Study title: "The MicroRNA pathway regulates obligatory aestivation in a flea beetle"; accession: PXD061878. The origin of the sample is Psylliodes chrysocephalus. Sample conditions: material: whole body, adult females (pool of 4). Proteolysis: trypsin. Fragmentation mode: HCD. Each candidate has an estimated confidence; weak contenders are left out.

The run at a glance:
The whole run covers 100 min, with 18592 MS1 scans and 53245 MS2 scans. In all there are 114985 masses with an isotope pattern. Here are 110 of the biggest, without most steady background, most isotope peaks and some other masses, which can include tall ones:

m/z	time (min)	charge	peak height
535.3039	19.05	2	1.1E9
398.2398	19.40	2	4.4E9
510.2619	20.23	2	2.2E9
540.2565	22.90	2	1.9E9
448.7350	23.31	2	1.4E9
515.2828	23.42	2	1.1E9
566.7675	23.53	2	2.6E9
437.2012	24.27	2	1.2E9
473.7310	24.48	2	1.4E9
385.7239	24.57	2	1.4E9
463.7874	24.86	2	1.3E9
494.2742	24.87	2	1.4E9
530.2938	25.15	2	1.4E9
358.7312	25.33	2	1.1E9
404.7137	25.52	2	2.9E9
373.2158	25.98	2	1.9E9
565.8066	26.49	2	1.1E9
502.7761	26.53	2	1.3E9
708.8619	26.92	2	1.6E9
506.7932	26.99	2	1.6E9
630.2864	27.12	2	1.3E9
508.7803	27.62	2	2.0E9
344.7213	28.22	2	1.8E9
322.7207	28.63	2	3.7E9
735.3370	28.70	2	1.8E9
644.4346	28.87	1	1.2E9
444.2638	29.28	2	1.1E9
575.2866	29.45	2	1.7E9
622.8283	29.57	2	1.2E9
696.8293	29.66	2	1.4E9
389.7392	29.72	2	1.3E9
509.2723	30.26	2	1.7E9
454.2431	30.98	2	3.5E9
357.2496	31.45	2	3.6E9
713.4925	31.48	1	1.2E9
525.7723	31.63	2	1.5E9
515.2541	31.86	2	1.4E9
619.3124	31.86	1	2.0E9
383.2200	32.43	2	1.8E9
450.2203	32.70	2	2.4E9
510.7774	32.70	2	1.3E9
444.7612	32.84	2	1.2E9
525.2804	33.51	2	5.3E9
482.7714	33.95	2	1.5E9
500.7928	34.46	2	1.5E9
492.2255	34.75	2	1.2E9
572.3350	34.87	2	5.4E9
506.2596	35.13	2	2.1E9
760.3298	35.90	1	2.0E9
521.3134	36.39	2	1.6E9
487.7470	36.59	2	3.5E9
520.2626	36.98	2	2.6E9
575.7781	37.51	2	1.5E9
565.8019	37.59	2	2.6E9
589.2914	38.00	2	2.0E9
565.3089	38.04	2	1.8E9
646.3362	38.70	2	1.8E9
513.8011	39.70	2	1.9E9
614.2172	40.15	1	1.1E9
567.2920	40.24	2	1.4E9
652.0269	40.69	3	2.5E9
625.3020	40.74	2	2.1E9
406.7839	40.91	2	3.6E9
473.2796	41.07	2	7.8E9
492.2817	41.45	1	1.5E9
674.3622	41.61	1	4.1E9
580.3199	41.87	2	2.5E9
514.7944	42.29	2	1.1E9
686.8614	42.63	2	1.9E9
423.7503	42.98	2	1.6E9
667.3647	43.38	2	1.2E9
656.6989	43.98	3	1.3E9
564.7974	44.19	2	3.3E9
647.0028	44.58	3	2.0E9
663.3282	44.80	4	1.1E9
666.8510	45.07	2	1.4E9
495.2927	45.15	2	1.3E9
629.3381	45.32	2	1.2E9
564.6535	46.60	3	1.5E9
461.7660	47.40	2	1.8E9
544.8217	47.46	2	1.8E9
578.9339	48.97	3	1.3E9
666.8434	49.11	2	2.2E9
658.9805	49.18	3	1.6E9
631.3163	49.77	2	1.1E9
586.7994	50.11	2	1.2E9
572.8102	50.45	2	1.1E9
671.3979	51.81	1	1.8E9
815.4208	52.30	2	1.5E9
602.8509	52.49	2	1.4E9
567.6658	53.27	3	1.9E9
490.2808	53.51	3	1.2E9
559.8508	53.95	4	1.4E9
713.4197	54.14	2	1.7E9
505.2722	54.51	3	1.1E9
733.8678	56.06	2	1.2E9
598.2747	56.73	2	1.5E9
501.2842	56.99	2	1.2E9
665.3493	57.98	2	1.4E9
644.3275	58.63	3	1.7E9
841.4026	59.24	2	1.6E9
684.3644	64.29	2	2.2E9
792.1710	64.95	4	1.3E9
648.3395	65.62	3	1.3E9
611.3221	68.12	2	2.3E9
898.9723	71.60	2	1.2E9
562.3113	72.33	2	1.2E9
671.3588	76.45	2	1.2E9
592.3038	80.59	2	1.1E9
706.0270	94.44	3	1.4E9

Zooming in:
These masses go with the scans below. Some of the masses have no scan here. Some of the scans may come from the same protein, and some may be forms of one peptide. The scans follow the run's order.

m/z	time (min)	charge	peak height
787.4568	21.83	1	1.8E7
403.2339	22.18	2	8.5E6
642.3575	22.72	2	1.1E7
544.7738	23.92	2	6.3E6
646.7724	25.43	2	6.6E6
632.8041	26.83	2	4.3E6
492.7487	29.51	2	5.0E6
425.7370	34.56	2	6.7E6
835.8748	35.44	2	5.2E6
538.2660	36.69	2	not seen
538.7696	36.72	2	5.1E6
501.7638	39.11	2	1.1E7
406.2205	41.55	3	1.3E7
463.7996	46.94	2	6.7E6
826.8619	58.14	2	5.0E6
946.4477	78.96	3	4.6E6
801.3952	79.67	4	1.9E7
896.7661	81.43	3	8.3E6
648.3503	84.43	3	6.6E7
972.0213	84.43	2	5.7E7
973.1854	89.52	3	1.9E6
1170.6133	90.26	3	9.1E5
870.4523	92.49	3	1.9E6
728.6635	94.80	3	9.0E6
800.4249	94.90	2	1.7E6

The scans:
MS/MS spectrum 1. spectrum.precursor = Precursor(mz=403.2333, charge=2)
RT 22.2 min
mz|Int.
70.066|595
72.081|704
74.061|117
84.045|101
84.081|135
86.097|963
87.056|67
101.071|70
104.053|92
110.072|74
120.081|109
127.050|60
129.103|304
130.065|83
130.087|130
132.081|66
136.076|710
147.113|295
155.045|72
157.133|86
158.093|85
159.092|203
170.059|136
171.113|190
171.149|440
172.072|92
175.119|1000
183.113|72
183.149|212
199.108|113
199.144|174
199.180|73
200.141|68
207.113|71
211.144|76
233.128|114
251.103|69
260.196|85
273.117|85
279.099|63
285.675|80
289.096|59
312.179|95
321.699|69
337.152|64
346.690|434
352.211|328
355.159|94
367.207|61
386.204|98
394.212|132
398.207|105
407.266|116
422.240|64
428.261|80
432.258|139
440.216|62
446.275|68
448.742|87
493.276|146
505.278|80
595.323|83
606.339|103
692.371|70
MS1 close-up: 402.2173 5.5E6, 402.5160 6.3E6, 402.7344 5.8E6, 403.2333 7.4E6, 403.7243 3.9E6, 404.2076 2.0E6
Match: IPYSGIR
Confidence in the match: 0.90
From: Eukaryotic translation initiation factor 5B (PSYICH_LOCUS5341, A0A9P0GBQ5)
Identified fragments: [(70.066, "immonium P"), (86.097, "immonium L/I"), (136.076, "immonium Y"), (158.093, "y1-NH3"), (175.119, "y1"), (183.149, "a2"), (211.144, "b2"), (346.690, "y6^2"), (432.258, "y4"), (595.323, "y5"), (692.371, "y6")]

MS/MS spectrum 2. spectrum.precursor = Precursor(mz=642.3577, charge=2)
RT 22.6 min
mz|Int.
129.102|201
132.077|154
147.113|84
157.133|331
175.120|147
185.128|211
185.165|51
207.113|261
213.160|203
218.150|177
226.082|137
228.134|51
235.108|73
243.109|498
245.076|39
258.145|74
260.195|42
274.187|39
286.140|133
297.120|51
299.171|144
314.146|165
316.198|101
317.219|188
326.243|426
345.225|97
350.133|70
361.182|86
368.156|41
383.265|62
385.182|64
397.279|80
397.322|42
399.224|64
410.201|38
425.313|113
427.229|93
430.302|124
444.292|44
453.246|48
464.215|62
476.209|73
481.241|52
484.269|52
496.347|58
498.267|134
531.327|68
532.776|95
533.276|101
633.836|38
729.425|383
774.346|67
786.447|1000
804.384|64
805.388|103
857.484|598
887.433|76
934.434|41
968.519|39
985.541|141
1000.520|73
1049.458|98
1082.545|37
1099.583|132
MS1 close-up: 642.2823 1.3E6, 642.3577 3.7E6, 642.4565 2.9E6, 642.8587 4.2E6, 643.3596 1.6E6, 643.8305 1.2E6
Match: AINQAGPTSVAVR
Confidence in the match: 0.99
From: Proteasome subunit alpha type (PSYICH_LOCUS7971, A0A9P0CYB7)
Identified fragments: [(157.133, "a2"), (175.120, "y1"), (185.128, "b2"), (228.134, "int. IN"), (243.109, "int. NQ"), (258.145, "int. SVA"), (274.187, "y2"), (286.140, "int. PTS"), (299.171, "b3"), (314.146, "int. NQA"), (345.225, "y3"), (410.201, "b4-NH3"), (427.229, "b4"), (444.292, "y4"), (481.241, "b5-NH3"), (484.269, "y10-H2O^2"), (498.267, "b5"), (531.327, "y5"), (729.425, "y7"), (786.447, "y8"), (857.484, "y9"), (968.519, "y10-NH3"), (985.541, "y10"), (1099.583, "y11")]
Further peaks fit a co-eluting peptide: SFDEGGTIDGER [z=2] - b2 235.108, b3 350.133, y3 361.182, y4 476.209, y8 804.384

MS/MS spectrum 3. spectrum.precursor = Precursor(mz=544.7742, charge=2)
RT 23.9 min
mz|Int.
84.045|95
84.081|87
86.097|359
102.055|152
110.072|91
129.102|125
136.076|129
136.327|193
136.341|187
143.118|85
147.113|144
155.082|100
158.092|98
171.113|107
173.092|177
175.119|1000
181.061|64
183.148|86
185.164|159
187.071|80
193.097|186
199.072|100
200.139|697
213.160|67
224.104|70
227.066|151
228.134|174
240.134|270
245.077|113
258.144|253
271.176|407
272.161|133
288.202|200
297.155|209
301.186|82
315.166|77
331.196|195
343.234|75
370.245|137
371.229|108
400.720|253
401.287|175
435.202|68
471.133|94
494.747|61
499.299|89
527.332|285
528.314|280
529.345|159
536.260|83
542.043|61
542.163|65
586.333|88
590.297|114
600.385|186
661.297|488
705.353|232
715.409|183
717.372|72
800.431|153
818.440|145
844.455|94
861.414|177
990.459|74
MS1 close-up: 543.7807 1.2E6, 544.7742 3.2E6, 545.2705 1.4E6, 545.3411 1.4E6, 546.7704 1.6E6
Match: EGTPIC[Carbamidomethyl]VPSK isolated at M+1
Confidence in the match: 0.55
From: Eukaryotic translation initiation factor 5B (PSYICH_LOCUS5341, A0A9P0GBQ5), if the peptide is right
Identified fragments: [(84.045, "immonium E-H2O"), (84.081, "immonium K-NH3"), (86.097, "immonium L/I"), (102.055, "a1"), (129.102, "y1-H2O"), (147.113, "y1"), (187.071, "b2"), (331.196, "y3"), (400.720, "y7^2"), (590.297, "y5"), (800.431, "y7")]

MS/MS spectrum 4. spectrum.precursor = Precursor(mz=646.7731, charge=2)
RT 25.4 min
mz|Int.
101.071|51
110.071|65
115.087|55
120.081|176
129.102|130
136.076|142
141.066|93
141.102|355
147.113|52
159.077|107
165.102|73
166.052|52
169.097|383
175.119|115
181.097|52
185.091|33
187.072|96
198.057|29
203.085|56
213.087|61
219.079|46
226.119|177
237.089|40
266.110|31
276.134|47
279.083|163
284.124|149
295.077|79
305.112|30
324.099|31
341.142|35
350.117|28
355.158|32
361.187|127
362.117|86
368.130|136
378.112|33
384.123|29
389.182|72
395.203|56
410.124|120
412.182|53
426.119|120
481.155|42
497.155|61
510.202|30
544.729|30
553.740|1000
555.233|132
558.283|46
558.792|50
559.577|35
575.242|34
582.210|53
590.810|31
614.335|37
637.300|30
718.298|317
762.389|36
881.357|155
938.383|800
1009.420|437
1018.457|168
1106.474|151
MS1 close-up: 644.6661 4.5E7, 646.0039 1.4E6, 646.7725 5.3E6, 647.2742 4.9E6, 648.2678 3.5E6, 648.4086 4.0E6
Match: ADPAGYYC[Carbamidomethyl]GYR
Confidence in the match: 0.99
From: Proteasome subunit alpha type (PSYICH_LOCUS7971, A0A9P0CYB7)
Identified fragments: [(136.076, "immonium Y"), (141.102, "int. PA-CO"), (159.077, "a2"), (169.097, "int. PA"), (175.119, "y1"), (185.091, "int. DP-CO"), (187.072, "b2"), (213.087, "int. DP"), (226.119, "int. PAG"), (266.110, "b3-H2O"), (284.124, "b3"), (324.099, "int. YC[Carbamidomethyl]"), (355.158, "b4"), (389.182, "int. PAGY"), (395.203, "y3"), (412.182, "b5"), (553.740, "y9^2"), (555.233, "y4"), (575.242, "b6"), (718.298, "y5"), (881.357, "y6"), (938.383, "y7"), (1009.420, "y8"), (1106.474, "y9")]

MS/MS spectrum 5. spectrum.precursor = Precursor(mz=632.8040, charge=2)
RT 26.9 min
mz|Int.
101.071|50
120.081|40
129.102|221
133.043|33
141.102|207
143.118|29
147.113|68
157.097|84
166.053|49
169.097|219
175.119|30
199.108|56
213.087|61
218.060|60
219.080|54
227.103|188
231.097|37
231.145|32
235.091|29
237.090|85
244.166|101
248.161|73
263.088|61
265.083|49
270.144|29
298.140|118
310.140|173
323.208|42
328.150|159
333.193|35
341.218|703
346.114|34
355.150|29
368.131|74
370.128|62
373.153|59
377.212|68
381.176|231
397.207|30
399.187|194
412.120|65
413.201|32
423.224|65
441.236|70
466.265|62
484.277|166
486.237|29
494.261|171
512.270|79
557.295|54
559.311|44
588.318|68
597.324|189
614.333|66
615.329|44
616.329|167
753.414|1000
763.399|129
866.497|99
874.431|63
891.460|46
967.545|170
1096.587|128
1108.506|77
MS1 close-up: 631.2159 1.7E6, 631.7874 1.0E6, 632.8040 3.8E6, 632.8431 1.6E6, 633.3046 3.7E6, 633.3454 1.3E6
Match: GVGC[Carbamidomethyl]QFGPDVTK
Confidence in the match: 0.90
From: Serine/threonine-protein phosphatase 5 (PSYICH_LOCUS11045, A0A9P0D7Q7)
Identified fragments: [(101.071, "immonium Q"), (120.081, "immonium F"), (129.102, "a2"), (133.043, "immonium C(cam)"), (147.113, "y1"), (157.097, "b2"), (248.161, "y2"), (559.311, "y5"), (616.329, "y6"), (763.399, "y7"), (874.431, "y8-NH3"), (891.460, "y8"), (1108.506, "y10")]

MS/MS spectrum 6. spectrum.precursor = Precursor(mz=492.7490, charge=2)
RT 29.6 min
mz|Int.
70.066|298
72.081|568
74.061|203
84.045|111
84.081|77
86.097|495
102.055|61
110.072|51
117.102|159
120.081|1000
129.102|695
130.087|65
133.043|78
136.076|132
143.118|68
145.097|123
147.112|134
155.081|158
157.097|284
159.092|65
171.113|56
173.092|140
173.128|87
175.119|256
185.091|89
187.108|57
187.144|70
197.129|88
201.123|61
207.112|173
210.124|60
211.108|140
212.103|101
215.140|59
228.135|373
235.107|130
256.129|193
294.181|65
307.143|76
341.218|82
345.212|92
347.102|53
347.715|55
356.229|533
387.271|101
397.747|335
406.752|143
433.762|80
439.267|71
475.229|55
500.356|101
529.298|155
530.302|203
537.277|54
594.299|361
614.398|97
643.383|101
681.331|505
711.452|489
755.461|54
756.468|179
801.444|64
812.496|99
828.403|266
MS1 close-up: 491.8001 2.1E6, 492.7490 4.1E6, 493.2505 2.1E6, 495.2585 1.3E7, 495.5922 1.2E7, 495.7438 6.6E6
Match: GVFSGTNFR
Confidence in the match: 0.99
From: Uncharacterized protein (PSYICH_LOCUS9673, A0A9P0D2M5)
Identified fragments: [(72.081, "immonium V"), (74.061, "immonium T"), (120.081, "immonium F"), (129.102, "a2"), (157.097, "b2"), (175.119, "y1"), (537.277, "y4"), (594.299, "y5"), (681.331, "y6"), (828.403, "y7")]

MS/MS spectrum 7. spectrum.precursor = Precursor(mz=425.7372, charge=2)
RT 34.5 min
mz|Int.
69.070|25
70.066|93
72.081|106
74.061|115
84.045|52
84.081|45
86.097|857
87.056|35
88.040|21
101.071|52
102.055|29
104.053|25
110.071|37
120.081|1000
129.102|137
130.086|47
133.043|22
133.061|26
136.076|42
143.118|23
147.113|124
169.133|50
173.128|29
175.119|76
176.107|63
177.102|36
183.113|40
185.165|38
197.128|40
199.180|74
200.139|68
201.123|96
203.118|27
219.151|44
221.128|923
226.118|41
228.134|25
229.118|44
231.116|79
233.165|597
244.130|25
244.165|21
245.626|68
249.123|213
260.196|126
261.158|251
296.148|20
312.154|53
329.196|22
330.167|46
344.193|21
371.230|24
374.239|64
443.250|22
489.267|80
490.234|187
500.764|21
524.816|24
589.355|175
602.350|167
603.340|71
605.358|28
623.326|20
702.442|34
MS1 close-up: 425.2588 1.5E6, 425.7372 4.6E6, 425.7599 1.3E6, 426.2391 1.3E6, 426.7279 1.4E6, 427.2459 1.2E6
Match: TFLDLNK
Confidence in the match: 0.99
From: Serine/threonine-protein phosphatase 5 (PSYICH_LOCUS11045, A0A9P0D7Q7)
Identified fragments: [(74.061, "a1"), (84.081, "immonium K-NH3"), (86.097, "immonium L/I"), (87.056, "immonium N"), (88.040, "immonium D"), (120.081, "immonium F"), (129.102, "y1-H2O"), (130.086, "y1-NH3"), (147.113, "y1"), (200.139, "int. LN-CO"), (201.123, "int. LD-CO"), (221.128, "a2"), (228.134, "int. LN"), (229.118, "int. LD"), (231.116, "b2-H2O"), (244.130, "y2-NH3"), (249.123, "b2"), (261.158, "y2"), (344.193, "b3-H2O"), (374.239, "y3"), (489.267, "y4"), (602.350, "y5")]

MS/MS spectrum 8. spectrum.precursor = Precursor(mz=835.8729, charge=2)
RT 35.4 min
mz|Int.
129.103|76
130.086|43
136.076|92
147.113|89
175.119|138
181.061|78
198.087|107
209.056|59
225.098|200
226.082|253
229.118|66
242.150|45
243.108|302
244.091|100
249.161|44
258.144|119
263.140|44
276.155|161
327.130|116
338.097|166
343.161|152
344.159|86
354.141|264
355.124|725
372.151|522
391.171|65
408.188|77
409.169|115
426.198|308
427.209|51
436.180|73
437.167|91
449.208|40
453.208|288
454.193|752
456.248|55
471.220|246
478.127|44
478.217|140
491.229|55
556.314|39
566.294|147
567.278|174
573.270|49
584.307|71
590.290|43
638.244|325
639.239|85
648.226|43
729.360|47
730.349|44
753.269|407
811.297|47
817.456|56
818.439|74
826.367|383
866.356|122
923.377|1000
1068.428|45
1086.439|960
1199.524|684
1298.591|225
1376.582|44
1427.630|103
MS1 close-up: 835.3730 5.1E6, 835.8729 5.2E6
Match: QNEVLYGIDC[Carbamidomethyl]SDEK isolated at M+1
Confidence in the match: 0.99
From: Sidoreflexin (PSYICH_LOCUS7714, A0A9P0CYQ5)
Identified fragments: [(129.103, "y1-H2O"), (130.086, "y1-NH3"), (136.076, "immonium Y"), (147.113, "y1"), (225.098, "b2-H2O"), (226.082, "b2-NH3"), (229.118, "int. EV"), (243.108, "b2"), (244.091, "int. NE"), (258.144, "y2-H2O"), (276.155, "y2"), (343.161, "int. NEV"), (344.159, "a3"), (354.141, "b3-H2O"), (355.124, "b3-NH3"), (372.151, "b3"), (453.208, "b4-H2O"), (454.193, "b4-NH3"), (456.248, "int. NEVL"), (471.220, "b4"), (478.127, "int. DC[Carbamidomethyl]SD"), (478.217, "y4"), (566.294, "b5-H2O"), (567.278, "b5-NH3"), (584.307, "b5"), (638.244, "y5"), (729.360, "b6-H2O"), (753.269, "y6"), (826.367, "precursor-H2O^2"), (866.356, "y7"), (923.377, "y8"), (1068.428, "y9-H2O"), (1086.439, "y9"), (1199.524, "y10"), (1298.591, "y11"), (1376.582, "b12-H2O"), (1427.630, "y12")]

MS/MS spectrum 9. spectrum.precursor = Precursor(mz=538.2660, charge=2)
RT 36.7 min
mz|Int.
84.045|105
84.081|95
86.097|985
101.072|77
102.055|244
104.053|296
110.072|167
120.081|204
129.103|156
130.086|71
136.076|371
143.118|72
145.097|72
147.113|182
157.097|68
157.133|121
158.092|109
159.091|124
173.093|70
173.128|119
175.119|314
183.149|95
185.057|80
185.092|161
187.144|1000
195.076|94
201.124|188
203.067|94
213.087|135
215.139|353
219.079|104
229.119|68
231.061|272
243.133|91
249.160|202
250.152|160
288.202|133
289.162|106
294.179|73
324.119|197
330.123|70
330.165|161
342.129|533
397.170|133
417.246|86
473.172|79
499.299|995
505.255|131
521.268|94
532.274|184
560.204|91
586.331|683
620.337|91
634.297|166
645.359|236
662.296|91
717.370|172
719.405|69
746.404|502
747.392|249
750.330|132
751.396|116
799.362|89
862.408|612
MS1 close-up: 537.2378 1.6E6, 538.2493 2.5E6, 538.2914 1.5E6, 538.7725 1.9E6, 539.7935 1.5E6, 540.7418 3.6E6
Match: DDVTLDEIR
Confidence in the match: 0.99
From: Serine/threonine-protein phosphatase 5 (PSYICH_LOCUS11045, A0A9P0D7Q7)
Identified fragments: [(84.045, "immonium E-H2O"), (86.097, "immonium L/I"), (102.055, "immonium E"), (158.092, "y1-NH3"), (175.119, "y1"), (203.067, "a2"), (231.061, "b2"), (288.202, "y2"), (330.165, "int. TLD"), (417.246, "y3"), (532.274, "y4"), (645.359, "y5"), (746.404, "y6")]

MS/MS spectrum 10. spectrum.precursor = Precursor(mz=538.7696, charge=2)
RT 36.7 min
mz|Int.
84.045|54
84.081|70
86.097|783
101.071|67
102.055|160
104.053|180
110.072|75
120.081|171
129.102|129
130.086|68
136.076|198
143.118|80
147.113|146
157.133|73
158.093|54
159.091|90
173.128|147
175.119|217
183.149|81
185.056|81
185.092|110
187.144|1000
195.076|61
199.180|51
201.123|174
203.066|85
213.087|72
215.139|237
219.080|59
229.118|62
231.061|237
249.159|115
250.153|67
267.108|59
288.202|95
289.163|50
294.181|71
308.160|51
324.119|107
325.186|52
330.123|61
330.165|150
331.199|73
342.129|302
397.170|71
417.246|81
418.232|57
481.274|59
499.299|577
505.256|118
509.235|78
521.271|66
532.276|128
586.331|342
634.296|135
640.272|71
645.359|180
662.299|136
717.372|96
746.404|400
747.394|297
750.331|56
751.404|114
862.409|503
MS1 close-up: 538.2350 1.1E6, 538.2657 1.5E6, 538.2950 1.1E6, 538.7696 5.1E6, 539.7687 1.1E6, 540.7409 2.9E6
Match: DDVTLDEIR isolated at M+1
Confidence in the match: 0.99
From: Serine/threonine-protein phosphatase 5 (PSYICH_LOCUS11045, A0A9P0D7Q7)
Identified fragments: [(84.045, "immonium E-H2O"), (86.097, "immonium L/I"), (102.055, "immonium E"), (158.093, "y1-NH3"), (175.119, "y1"), (203.066, "a2"), (231.061, "b2"), (288.202, "y2"), (330.165, "int. TLD"), (417.246, "y3"), (532.276, "y4"), (645.359, "y5"), (746.404, "y6")]

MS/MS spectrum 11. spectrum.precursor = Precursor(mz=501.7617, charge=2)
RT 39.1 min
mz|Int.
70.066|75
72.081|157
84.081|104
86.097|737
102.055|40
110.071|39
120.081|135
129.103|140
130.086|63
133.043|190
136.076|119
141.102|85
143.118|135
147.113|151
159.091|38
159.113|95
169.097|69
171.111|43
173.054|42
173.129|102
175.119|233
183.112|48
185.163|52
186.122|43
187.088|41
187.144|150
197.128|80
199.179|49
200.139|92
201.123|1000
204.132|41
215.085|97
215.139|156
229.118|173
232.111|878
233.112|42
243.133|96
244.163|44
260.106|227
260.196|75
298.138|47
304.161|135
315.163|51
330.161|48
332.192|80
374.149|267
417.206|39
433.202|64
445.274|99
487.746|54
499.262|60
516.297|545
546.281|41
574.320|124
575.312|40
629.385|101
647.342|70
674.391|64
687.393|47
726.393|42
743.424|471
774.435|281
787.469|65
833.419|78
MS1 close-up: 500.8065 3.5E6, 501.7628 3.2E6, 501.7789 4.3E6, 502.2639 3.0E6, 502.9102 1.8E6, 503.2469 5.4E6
Match: C[Carbamidomethyl]VNIPLMR
Confidence in the match: 0.90
From: Sidoreflexin (PSYICH_LOCUS7714, A0A9P0CYQ5)
Identified fragments: [(70.066, "immonium P"), (72.081, "immonium V"), (86.097, "immonium L/I"), (133.043, "a1"), (175.119, "y1"), (232.111, "a2"), (260.106, "b2"), (374.149, "b3"), (516.297, "y4"), (629.385, "y5"), (726.393, "y6-NH3"), (743.424, "y6")]

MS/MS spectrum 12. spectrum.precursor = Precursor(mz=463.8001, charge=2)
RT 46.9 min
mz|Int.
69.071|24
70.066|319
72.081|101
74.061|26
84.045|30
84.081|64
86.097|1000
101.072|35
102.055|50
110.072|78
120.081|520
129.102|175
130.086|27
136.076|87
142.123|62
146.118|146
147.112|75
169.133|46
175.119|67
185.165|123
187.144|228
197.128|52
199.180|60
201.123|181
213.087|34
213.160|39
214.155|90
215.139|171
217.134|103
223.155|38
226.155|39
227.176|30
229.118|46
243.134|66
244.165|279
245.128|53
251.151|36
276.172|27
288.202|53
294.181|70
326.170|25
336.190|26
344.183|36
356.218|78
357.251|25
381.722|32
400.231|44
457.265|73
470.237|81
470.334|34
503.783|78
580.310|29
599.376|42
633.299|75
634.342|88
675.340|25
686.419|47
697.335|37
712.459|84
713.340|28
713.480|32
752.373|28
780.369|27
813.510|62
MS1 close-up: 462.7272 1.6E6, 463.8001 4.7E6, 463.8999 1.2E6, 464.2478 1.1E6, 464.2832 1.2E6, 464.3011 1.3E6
Match: ITLEIIPK
Confidence in the match: 0.50
Alternatives: ITLELIPK (0.50)
Mass alone cannot separate the I and L versions.
From: Uncharacterized protein (PSYICH_LOCUS11264, A0A9P0D387)
Identified fragments, assuming the first: [(70.066, "immonium P"), (74.061, "immonium T"), (84.045, "immonium E-H2O"), (84.081, "immonium K-NH3"), (86.097, "immonium L/I"), (102.055, "immonium E"), (129.102, "y1-H2O"), (130.086, "y1-NH3"), (147.112, "y1"), (187.144, "a2"), (197.128, "b2-H2O"), (199.180, "int. II-CO"), (215.139, "b2"), (226.155, "y2-H2O"), (227.176, "int. II"), (243.134, "int. LE"), (244.165, "y2"), (326.170, "int. TLE-H2O"), (344.183, "int. TLE"), (356.218, "int. LEI"), (357.251, "y3"), (457.265, "b4"), (470.334, "y4"), (599.376, "y5"), (712.459, "y6"), (813.510, "y7")]

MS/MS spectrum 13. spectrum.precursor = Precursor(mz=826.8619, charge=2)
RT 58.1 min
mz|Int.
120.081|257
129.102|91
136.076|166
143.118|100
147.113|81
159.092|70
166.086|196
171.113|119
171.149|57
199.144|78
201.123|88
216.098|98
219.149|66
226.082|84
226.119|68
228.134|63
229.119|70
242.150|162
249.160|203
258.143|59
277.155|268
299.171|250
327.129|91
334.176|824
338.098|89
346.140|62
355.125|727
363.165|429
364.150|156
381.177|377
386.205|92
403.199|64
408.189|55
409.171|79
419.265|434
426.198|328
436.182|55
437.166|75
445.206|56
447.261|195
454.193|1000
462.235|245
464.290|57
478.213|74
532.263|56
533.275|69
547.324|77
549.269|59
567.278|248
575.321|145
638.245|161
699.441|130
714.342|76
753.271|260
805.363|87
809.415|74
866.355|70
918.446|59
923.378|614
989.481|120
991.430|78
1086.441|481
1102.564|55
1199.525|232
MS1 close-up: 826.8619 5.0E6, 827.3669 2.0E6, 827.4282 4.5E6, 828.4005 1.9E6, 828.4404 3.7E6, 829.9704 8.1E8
Match: [Gln->pyro-Glu]-QNEVLYGIDC[Carbamidomethyl]SDEK
Confidence in the match: 0.99
From: Sidoreflexin (PSYICH_LOCUS7714, A0A9P0CYQ5)
Identified fragments: [(129.102, "y1-H2O"), (136.076, "immonium Y"), (143.118, "int. GI-CO"), (147.113, "y1"), (171.113, "int. GI"), (201.123, "int. EV-CO"), (226.082, "b2"), (229.119, "int. EV"), (249.160, "int. LY-CO"), (258.143, "y2-H2O"), (277.155, "int. LY"), (327.129, "a3"), (334.176, "int. LYG"), (338.098, "b3-NH3"), (355.125, "b3"), (426.198, "a4"), (436.182, "b4-H2O"), (437.166, "b4-NH3"), (447.261, "int. LYGI"), (454.193, "b4"), (478.213, "y4"), (549.269, "b5-H2O"), (567.278, "b5"), (638.245, "y5"), (753.271, "y6"), (866.355, "y7"), (923.378, "y8"), (1086.441, "y9"), (1199.525, "y10")]

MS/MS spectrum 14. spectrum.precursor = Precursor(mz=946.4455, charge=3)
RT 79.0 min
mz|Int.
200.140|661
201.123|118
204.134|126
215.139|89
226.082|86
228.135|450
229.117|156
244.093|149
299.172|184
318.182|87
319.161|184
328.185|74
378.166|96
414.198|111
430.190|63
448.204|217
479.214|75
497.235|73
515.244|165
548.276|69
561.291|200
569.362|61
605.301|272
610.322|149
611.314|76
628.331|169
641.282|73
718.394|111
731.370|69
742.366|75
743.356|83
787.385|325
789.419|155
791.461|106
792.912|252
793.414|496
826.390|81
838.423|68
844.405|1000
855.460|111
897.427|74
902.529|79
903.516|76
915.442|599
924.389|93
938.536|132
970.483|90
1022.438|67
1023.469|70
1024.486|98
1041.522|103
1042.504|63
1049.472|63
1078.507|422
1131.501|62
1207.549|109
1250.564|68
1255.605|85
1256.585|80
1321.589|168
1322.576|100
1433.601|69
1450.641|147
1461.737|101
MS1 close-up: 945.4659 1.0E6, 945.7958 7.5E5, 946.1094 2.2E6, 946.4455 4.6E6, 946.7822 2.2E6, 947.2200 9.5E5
Match: NIADTINLDAMTIENEYAGPELEDGK isolated at M+1
Confidence in the match: 0.99
From: Serine/threonine-protein phosphatase 5 (PSYICH_LOCUS11045, A0A9P0D7Q7)
Identified fragments: [(200.140, "a2"), (201.123, "int. LD-CO"), (204.134, "y2"), (215.139, "int. TI"), (226.082, "int. EN-H2O"), (228.135, "b2"), (229.117, "int. LD"), (244.093, "int. EN"), (299.172, "b3"), (319.161, "y3"), (414.198, "b4"), (430.190, "y4-H2O"), (448.204, "y4"), (497.235, "b5-H2O"), (515.244, "b5"), (561.291, "y5"), (610.322, "b6-H2O"), (628.331, "b6"), (641.282, "int. PELEDG"), (742.366, "b7"), (787.385, "y7"), (826.390, "y8-H2O"), (838.423, "b8-NH3"), (844.405, "y8"), (855.460, "b8"), (897.427, "y9-H2O"), (915.442, "y9"), (970.483, "b9"), (1024.486, "b10-NH3"), (1041.522, "b10"), (1078.507, "y10"), (1207.549, "y11"), (1255.605, "b12-H2O"), (1256.585, "b12-NH3"), (1321.589, "y12"), (1433.601, "y13-NH3"), (1450.641, "y13")]

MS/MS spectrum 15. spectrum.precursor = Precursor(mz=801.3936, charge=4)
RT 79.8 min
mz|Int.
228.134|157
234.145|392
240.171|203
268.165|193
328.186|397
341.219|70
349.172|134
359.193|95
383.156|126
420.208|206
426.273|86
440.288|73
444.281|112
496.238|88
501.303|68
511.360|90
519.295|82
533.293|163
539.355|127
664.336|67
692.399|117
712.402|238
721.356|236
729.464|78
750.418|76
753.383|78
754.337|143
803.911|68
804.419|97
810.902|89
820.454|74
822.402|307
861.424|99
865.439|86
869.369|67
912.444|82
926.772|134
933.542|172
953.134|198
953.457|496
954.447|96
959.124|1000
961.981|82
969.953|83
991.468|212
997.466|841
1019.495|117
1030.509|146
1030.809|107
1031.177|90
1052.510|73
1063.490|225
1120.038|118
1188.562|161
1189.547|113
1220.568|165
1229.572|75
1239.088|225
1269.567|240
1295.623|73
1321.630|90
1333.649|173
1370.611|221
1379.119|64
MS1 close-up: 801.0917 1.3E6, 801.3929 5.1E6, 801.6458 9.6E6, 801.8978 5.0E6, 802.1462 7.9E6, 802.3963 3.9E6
Match: LVDPSTITHLFQLTEHTGC[Carbamidomethyl]VMTGMIADSK
Confidence in the match: 0.99
From: Proteasome subunit alpha type (PSYICH_LOCUS7971, A0A9P0CYB7)
Identified fragments: [(234.145, "y2"), (328.186, "b3"), (349.172, "y3"), (420.208, "y4"), (533.293, "y5"), (664.336, "y6"), (721.356, "y7"), (754.337, "y14^2"), (822.402, "y8"), (926.772, "y25^3"), (953.457, "y9"), (959.124, "y26^3"), (997.466, "y27^3"), (1019.495, "b28^3"), (1030.509, "y28^3"), (1052.510, "y10"), (1063.490, "y19^2"), (1120.038, "y20^2"), (1188.562, "y21^2"), (1239.088, "y22^2"), (1269.567, "y12"), (1295.623, "y23^2"), (1370.611, "y13")]

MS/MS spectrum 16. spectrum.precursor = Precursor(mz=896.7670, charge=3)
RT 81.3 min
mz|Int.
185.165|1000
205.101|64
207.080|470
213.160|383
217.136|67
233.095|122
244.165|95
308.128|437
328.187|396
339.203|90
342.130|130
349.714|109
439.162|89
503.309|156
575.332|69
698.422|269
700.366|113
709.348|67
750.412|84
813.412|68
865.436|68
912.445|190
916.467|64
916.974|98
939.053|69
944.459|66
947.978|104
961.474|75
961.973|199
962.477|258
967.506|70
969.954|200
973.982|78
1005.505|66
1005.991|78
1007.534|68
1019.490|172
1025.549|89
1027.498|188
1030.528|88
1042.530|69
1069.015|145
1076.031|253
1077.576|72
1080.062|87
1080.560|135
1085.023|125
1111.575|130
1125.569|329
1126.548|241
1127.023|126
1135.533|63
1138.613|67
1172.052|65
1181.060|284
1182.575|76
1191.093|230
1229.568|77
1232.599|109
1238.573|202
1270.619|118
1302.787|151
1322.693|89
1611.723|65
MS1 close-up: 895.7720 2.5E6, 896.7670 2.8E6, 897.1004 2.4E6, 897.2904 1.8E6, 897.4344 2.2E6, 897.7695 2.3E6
Match: LVDPSTITHLFQLTEHTGC[Carbamidomethyl]VMTGM
Confidence in the match: 0.90
From: Proteasome subunit alpha type (PSYICH_LOCUS7971, A0A9P0CYB7)
Identified fragments: [(185.165, "a2"), (205.101, "int. MT-CO"), (207.080, "y2"), (213.160, "b2"), (233.095, "int. MT"), (308.128, "y3"), (328.187, "b3"), (439.162, "y4"), (916.974, "b16^2"), (967.506, "b17^2"), (1076.031, "b19^2"), (1125.569, "b20^2"), (1172.052, "y21-H2O^2"), (1181.060, "y21^2"), (1182.575, "b21-NH3^2"), (1191.093, "b21^2"), (1229.568, "y22-H2O^2"), (1232.599, "b22-H2O^2"), (1238.573, "y22^2")]

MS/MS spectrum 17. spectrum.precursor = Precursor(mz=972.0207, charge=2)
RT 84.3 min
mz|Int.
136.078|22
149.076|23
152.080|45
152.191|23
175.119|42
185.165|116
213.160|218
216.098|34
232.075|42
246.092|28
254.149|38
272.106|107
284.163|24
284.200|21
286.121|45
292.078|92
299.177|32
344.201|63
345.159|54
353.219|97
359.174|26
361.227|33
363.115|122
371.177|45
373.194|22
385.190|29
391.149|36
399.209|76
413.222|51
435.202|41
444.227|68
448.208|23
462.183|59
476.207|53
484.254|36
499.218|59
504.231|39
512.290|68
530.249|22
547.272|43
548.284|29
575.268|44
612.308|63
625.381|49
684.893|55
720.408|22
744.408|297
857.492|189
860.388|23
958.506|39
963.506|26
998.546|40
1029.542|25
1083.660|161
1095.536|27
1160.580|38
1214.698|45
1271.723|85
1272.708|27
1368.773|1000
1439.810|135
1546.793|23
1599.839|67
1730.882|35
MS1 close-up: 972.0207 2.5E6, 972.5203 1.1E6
Match: IVMC[Carbamidomethyl]APGMLILPVIMER
Confidence in the match: 0.99
From: Sidoreflexin (PSYICH_LOCUS7714, A0A9P0CYQ5)
Identified fragments: [(175.119, "y1"), (185.165, "a2"), (213.160, "b2"), (232.075, "int. C[Carbamidomethyl]A"), (286.121, "int. PGM"), (292.078, "int. MC[Carbamidomethyl]"), (344.201, "b3"), (363.115, "int. MC[Carbamidomethyl]A"), (391.149, "int. VMC[Carbamidomethyl]"), (399.209, "int. PGML"), (435.202, "y3"), (462.183, "int. VMC[Carbamidomethyl]A"), (504.231, "b4"), (512.290, "int. PGMLI"), (547.272, "a5"), (548.284, "y4"), (575.268, "b5"), (684.893, "y12^2"), (720.408, "y13^2"), (744.408, "y6"), (857.492, "y7"), (860.388, "b8"), (963.506, "precursor-NH3^2"), (1083.660, "y9"), (1214.698, "y10"), (1271.723, "y11"), (1368.773, "y12"), (1439.810, "y13"), (1599.839, "y14"), (1730.882, "y15")]

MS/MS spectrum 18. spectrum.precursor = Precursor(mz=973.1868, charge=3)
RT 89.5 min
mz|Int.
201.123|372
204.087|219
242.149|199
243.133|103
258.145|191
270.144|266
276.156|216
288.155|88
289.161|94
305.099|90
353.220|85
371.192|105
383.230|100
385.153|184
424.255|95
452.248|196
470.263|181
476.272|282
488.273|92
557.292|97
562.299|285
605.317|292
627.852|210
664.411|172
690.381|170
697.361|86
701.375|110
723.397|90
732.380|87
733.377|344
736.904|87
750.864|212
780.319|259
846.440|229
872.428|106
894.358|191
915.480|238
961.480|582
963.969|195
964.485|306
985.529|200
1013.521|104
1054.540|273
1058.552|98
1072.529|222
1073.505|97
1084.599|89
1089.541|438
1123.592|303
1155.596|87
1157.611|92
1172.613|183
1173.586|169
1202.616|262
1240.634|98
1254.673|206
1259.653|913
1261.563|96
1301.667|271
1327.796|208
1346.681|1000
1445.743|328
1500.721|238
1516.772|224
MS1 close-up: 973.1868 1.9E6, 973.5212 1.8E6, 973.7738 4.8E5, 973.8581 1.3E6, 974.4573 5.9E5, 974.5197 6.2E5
Match: VTSISPGVVATELFAVSGLQDIQESIEK
Confidence in the match: 0.99
From: Farnesol dehydrogenase-like (PSYICH_LOCUS1996, A0A9P0CID0)
Identified fragments: [(201.123, "b2"), (242.149, "int. LQ"), (243.133, "int. EL"), (258.145, "y2-H2O"), (270.144, "b3-H2O"), (276.156, "y2"), (288.155, "b3"), (353.220, "int. PGVV"), (371.192, "int. IQE"), (383.230, "b4-H2O"), (424.255, "int. PGVVA"), (470.263, "b5-H2O"), (476.272, "y4"), (488.273, "b5"), (605.317, "y5"), (723.397, "b8-H2O"), (733.377, "y6"), (846.440, "y7"), (961.480, "y8"), (1072.529, "y9-NH3"), (1089.541, "y9"), (1123.592, "b12-H2O"), (1202.616, "y10"), (1254.673, "b13"), (1259.653, "y11"), (1346.681, "y12"), (1445.743, "y13"), (1516.772, "y14")]

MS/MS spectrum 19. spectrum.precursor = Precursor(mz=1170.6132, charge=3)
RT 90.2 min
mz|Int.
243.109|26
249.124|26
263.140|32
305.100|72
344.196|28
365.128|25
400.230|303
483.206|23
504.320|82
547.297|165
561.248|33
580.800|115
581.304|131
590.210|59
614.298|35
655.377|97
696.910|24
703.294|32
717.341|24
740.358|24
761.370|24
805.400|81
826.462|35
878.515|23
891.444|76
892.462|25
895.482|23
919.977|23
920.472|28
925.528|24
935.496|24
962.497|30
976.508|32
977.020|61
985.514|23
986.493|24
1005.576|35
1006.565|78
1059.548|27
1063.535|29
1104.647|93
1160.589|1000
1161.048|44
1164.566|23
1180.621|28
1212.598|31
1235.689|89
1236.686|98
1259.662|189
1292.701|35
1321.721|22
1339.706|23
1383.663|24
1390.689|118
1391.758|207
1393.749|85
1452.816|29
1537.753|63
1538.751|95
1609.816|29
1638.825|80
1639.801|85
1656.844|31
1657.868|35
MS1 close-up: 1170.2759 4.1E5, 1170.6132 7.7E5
Match: IVFLHGPIQVMGVGC[Carbamidomethyl]FLTFMVPTAC[Carbamidomethyl]ALFPQR isolated at M+3
Confidence in the match: 0.90
From: Sidoreflexin (PSYICH_LOCUS7714, A0A9P0CYQ5)
Identified fragments: [(249.124, "int. TF"), (365.128, "int. GC[Carbamidomethyl]F"), (400.230, "y3"), (547.297, "y4"), (580.800, "y10^2"), (581.304, "y10^2 13C"), (614.298, "int. PTAC[Carbamidomethyl]AL"), (891.444, "y7"), (962.497, "y8"), (976.508, "b18-H2O^2"), (977.020, "b18-NH3^2"), (985.514, "b18^2"), (1005.576, "b9"), (1063.535, "y9"), (1104.647, "b10"), (1160.589, "y10"), (1235.689, "b11"), (1236.686, "b11 13C"), (1259.662, "y11"), (1292.701, "b12"), (1390.689, "y12"), (1537.753, "y13"), (1538.751, "y13 13C"), (1638.825, "y14"), (1657.868, "b30-H2O^2")]

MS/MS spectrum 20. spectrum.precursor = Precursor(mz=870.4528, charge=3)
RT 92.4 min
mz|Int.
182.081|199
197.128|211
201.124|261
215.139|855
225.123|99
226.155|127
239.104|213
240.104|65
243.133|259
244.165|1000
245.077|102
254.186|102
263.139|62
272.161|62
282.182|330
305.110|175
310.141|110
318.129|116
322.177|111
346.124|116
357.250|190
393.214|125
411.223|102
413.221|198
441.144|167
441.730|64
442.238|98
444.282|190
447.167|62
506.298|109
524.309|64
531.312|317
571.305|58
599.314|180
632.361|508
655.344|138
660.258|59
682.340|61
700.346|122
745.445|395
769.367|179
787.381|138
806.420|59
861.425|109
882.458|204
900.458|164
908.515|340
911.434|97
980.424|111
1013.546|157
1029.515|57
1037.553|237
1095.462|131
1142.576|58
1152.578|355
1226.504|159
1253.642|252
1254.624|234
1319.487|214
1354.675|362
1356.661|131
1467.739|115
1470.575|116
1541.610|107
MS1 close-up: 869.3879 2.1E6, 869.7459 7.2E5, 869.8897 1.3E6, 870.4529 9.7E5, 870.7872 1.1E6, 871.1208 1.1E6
Match: EIPAIMWTSLLTTDEYLTSSLPK
Confidence in the match: 0.99
From: Beta-hexosaminidase (PSYICH_LOCUS8899, A0A9P0GGE2)
Identified fragments: [(201.124, "int. SL"), (215.139, "a2"), (225.123, "b2-H2O"), (226.155, "y2-H2O"), (243.133, "b2"), (244.165, "y2"), (245.077, "int. DE"), (282.182, "int. IPA"), (318.129, "int. MW"), (322.177, "b3-H2O"), (346.124, "int. TDE"), (357.250, "y3"), (393.214, "b4-H2O"), (411.223, "b4"), (413.221, "int. PAIM"), (444.282, "y4"), (506.298, "b5-H2O"), (524.309, "b5"), (531.312, "y5"), (632.361, "y6"), (655.344, "b6"), (700.346, "int. PAIMWT"), (745.445, "y7"), (908.515, "y8"), (1029.515, "b9"), (1037.553, "y9"), (1142.576, "b10"), (1152.578, "y10"), (1253.642, "y11"), (1354.675, "y12"), (1467.739, "y13")]

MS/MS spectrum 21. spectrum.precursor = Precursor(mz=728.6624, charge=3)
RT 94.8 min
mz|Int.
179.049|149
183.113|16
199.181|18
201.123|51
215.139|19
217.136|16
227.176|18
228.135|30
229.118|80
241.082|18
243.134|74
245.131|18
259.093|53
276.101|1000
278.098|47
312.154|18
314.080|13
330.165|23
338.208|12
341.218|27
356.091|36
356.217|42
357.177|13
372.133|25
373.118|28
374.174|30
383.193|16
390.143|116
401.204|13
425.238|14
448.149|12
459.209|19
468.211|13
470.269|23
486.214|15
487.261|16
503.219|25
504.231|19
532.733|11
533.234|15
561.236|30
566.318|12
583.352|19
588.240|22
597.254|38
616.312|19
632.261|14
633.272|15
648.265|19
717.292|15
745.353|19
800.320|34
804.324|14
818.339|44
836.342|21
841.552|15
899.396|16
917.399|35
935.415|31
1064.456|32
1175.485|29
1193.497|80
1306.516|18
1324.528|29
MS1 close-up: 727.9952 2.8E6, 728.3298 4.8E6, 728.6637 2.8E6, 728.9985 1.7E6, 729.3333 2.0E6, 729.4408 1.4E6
Match: no confident match

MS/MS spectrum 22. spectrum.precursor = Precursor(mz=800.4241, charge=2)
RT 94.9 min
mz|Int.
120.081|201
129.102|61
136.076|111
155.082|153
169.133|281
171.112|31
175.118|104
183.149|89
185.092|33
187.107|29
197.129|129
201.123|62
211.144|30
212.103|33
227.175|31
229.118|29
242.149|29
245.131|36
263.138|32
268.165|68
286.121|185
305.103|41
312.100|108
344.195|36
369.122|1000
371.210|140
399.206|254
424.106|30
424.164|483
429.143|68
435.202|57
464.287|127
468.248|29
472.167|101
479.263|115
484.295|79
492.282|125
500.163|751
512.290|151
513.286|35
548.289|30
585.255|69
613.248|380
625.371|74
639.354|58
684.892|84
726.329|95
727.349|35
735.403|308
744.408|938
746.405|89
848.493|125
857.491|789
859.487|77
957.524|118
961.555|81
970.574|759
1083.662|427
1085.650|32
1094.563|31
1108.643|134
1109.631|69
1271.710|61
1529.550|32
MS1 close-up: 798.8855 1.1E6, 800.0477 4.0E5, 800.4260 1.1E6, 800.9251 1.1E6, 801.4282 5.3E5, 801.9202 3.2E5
Against scan 17, the neutral mass is about 343.19 Da lighter. Shared peaks include that scan's y1, y3, y4, y6, y7, y9, y11 and y12^2.
Match: C[Carbamidomethyl]APGMLILPVIMER
Confidence in the match: 0.99
From: Sidoreflexin (PSYICH_LOCUS7714, A0A9P0CYQ5)
Identified fragments: [(175.118, "y1"), (286.121, "int. PGM"), (399.206, "int. PGML"), (435.202, "y3"), (512.290, "int. PGMLI"), (548.289, "y4"), (625.371, "int. PGMLIL"), (684.892, "y12^2"), (744.408, "y6"), (857.491, "y7"), (970.574, "y8"), (1083.662, "y9"), (1271.710, "y11")]

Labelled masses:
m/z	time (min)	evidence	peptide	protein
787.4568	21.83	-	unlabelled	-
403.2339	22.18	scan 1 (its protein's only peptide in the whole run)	IPYSGIR	Eukaryotic translation initiation factor 5B (A0A9P0GBQ5) (rests on one peptide)
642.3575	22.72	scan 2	AINQAGPTSVAVR	Proteasome subunit alpha type (A0A9P0CYB7)
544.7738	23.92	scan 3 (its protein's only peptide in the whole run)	EGTPIC[Carbamidomethyl]VPSK isolated at M+1 (uncertain)	Eukaryotic translation initiation factor 5B (A0A9P0GBQ5), if the peptide is right (rests on one peptide)
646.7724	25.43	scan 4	ADPAGYYC[Carbamidomethyl]GYR	Proteasome subunit alpha type (A0A9P0CYB7)
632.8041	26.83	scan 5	GVGC[Carbamidomethyl]QFGPDVTK	Serine/threonine-protein phosphatase 5 (A0A9P0D7Q7)
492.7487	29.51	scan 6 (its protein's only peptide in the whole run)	GVFSGTNFR	Uncharacterized protein (A0A9P0D2M5) (rests on one peptide)
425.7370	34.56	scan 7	TFLDLNK	Serine/threonine-protein phosphatase 5 (A0A9P0D7Q7)
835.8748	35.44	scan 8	QNEVLYGIDC[Carbamidomethyl]SDEK isolated at M+1	Sidoreflexin (A0A9P0CYQ5)
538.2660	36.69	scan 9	DDVTLDEIR	Serine/threonine-protein phosphatase 5 (A0A9P0D7Q7)
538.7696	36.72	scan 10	DDVTLDEIR isolated at M+1	Serine/threonine-protein phosphatase 5 (A0A9P0D7Q7)
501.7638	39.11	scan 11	C[Carbamidomethyl]VNIPLMR	Sidoreflexin (A0A9P0CYQ5)
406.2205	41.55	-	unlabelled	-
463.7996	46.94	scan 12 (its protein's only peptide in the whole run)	ITLEIIPK (I or L uncertain)	Uncharacterized protein (A0A9P0D387) (rests on one peptide)
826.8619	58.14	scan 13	[Gln->pyro-Glu]-QNEVLYGIDC[Carbamidomethyl]SDEK	Sidoreflexin (A0A9P0CYQ5)
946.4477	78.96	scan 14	NIADTINLDAMTIENEYAGPELEDGK isolated at M+1	Serine/threonine-protein phosphatase 5 (A0A9P0D7Q7)
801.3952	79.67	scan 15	LVDPSTITHLFQLTEHTGC[Carbamidomethyl]VMTGMIADSK	Proteasome subunit alpha type (A0A9P0CYB7)
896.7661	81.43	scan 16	LVDPSTITHLFQLTEHTGC[Carbamidomethyl]VMTGM	Proteasome subunit alpha type (A0A9P0CYB7)
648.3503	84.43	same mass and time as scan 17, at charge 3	IVMC[Carbamidomethyl]APGMLILPVIMER	Sidoreflexin (A0A9P0CYQ5)
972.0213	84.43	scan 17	IVMC[Carbamidomethyl]APGMLILPVIMER	Sidoreflexin (A0A9P0CYQ5)
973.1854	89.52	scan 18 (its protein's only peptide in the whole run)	VTSISPGVVATELFAVSGLQDIQESIEK	Farnesol dehydrogenase-like (A0A9P0CID0) (rests on one peptide)
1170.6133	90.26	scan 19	IVFLHGPIQVMGVGC[Carbamidomethyl]FLTFMVPTAC[Carbamidomethyl]ALFPQR isolated at M+3	Sidoreflexin (A0A9P0CYQ5)
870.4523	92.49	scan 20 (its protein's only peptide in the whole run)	EIPAIMWTSLLTTDEYLTSSLPK	Beta-hexosaminidase (A0A9P0GGE2) (rests on one peptide)
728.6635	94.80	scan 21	unlabelled	-
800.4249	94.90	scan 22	C[Carbamidomethyl]APGMLILPVIMER	Sidoreflexin (A0A9P0CYQ5)

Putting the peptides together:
- Scans 2, 4, 15 and 16: 4 peptides of Proteasome subunit alpha type (PSYICH_LOCUS7971, A0A9P0CYB7). These scans cover residues 31-43, 60-88 and 154-164 of its 246 residues.
- Scans 5, 7, 9, 10 and 14: 4 peptides of Serine/threonine-protein phosphatase 5 (PSYICH_LOCUS11045, A0A9P0D7Q7). These scans cover residues 150-175, 349-357 and 391-409 of its 488 residues.
- Scans 8, 11, 13, 17, 19 and 22: 5 peptides of Sidoreflexin (PSYICH_LOCUS7714, A0A9P0CYQ5). These scans cover residues 187-208, 231-247 and 257-287 of its 324 residues.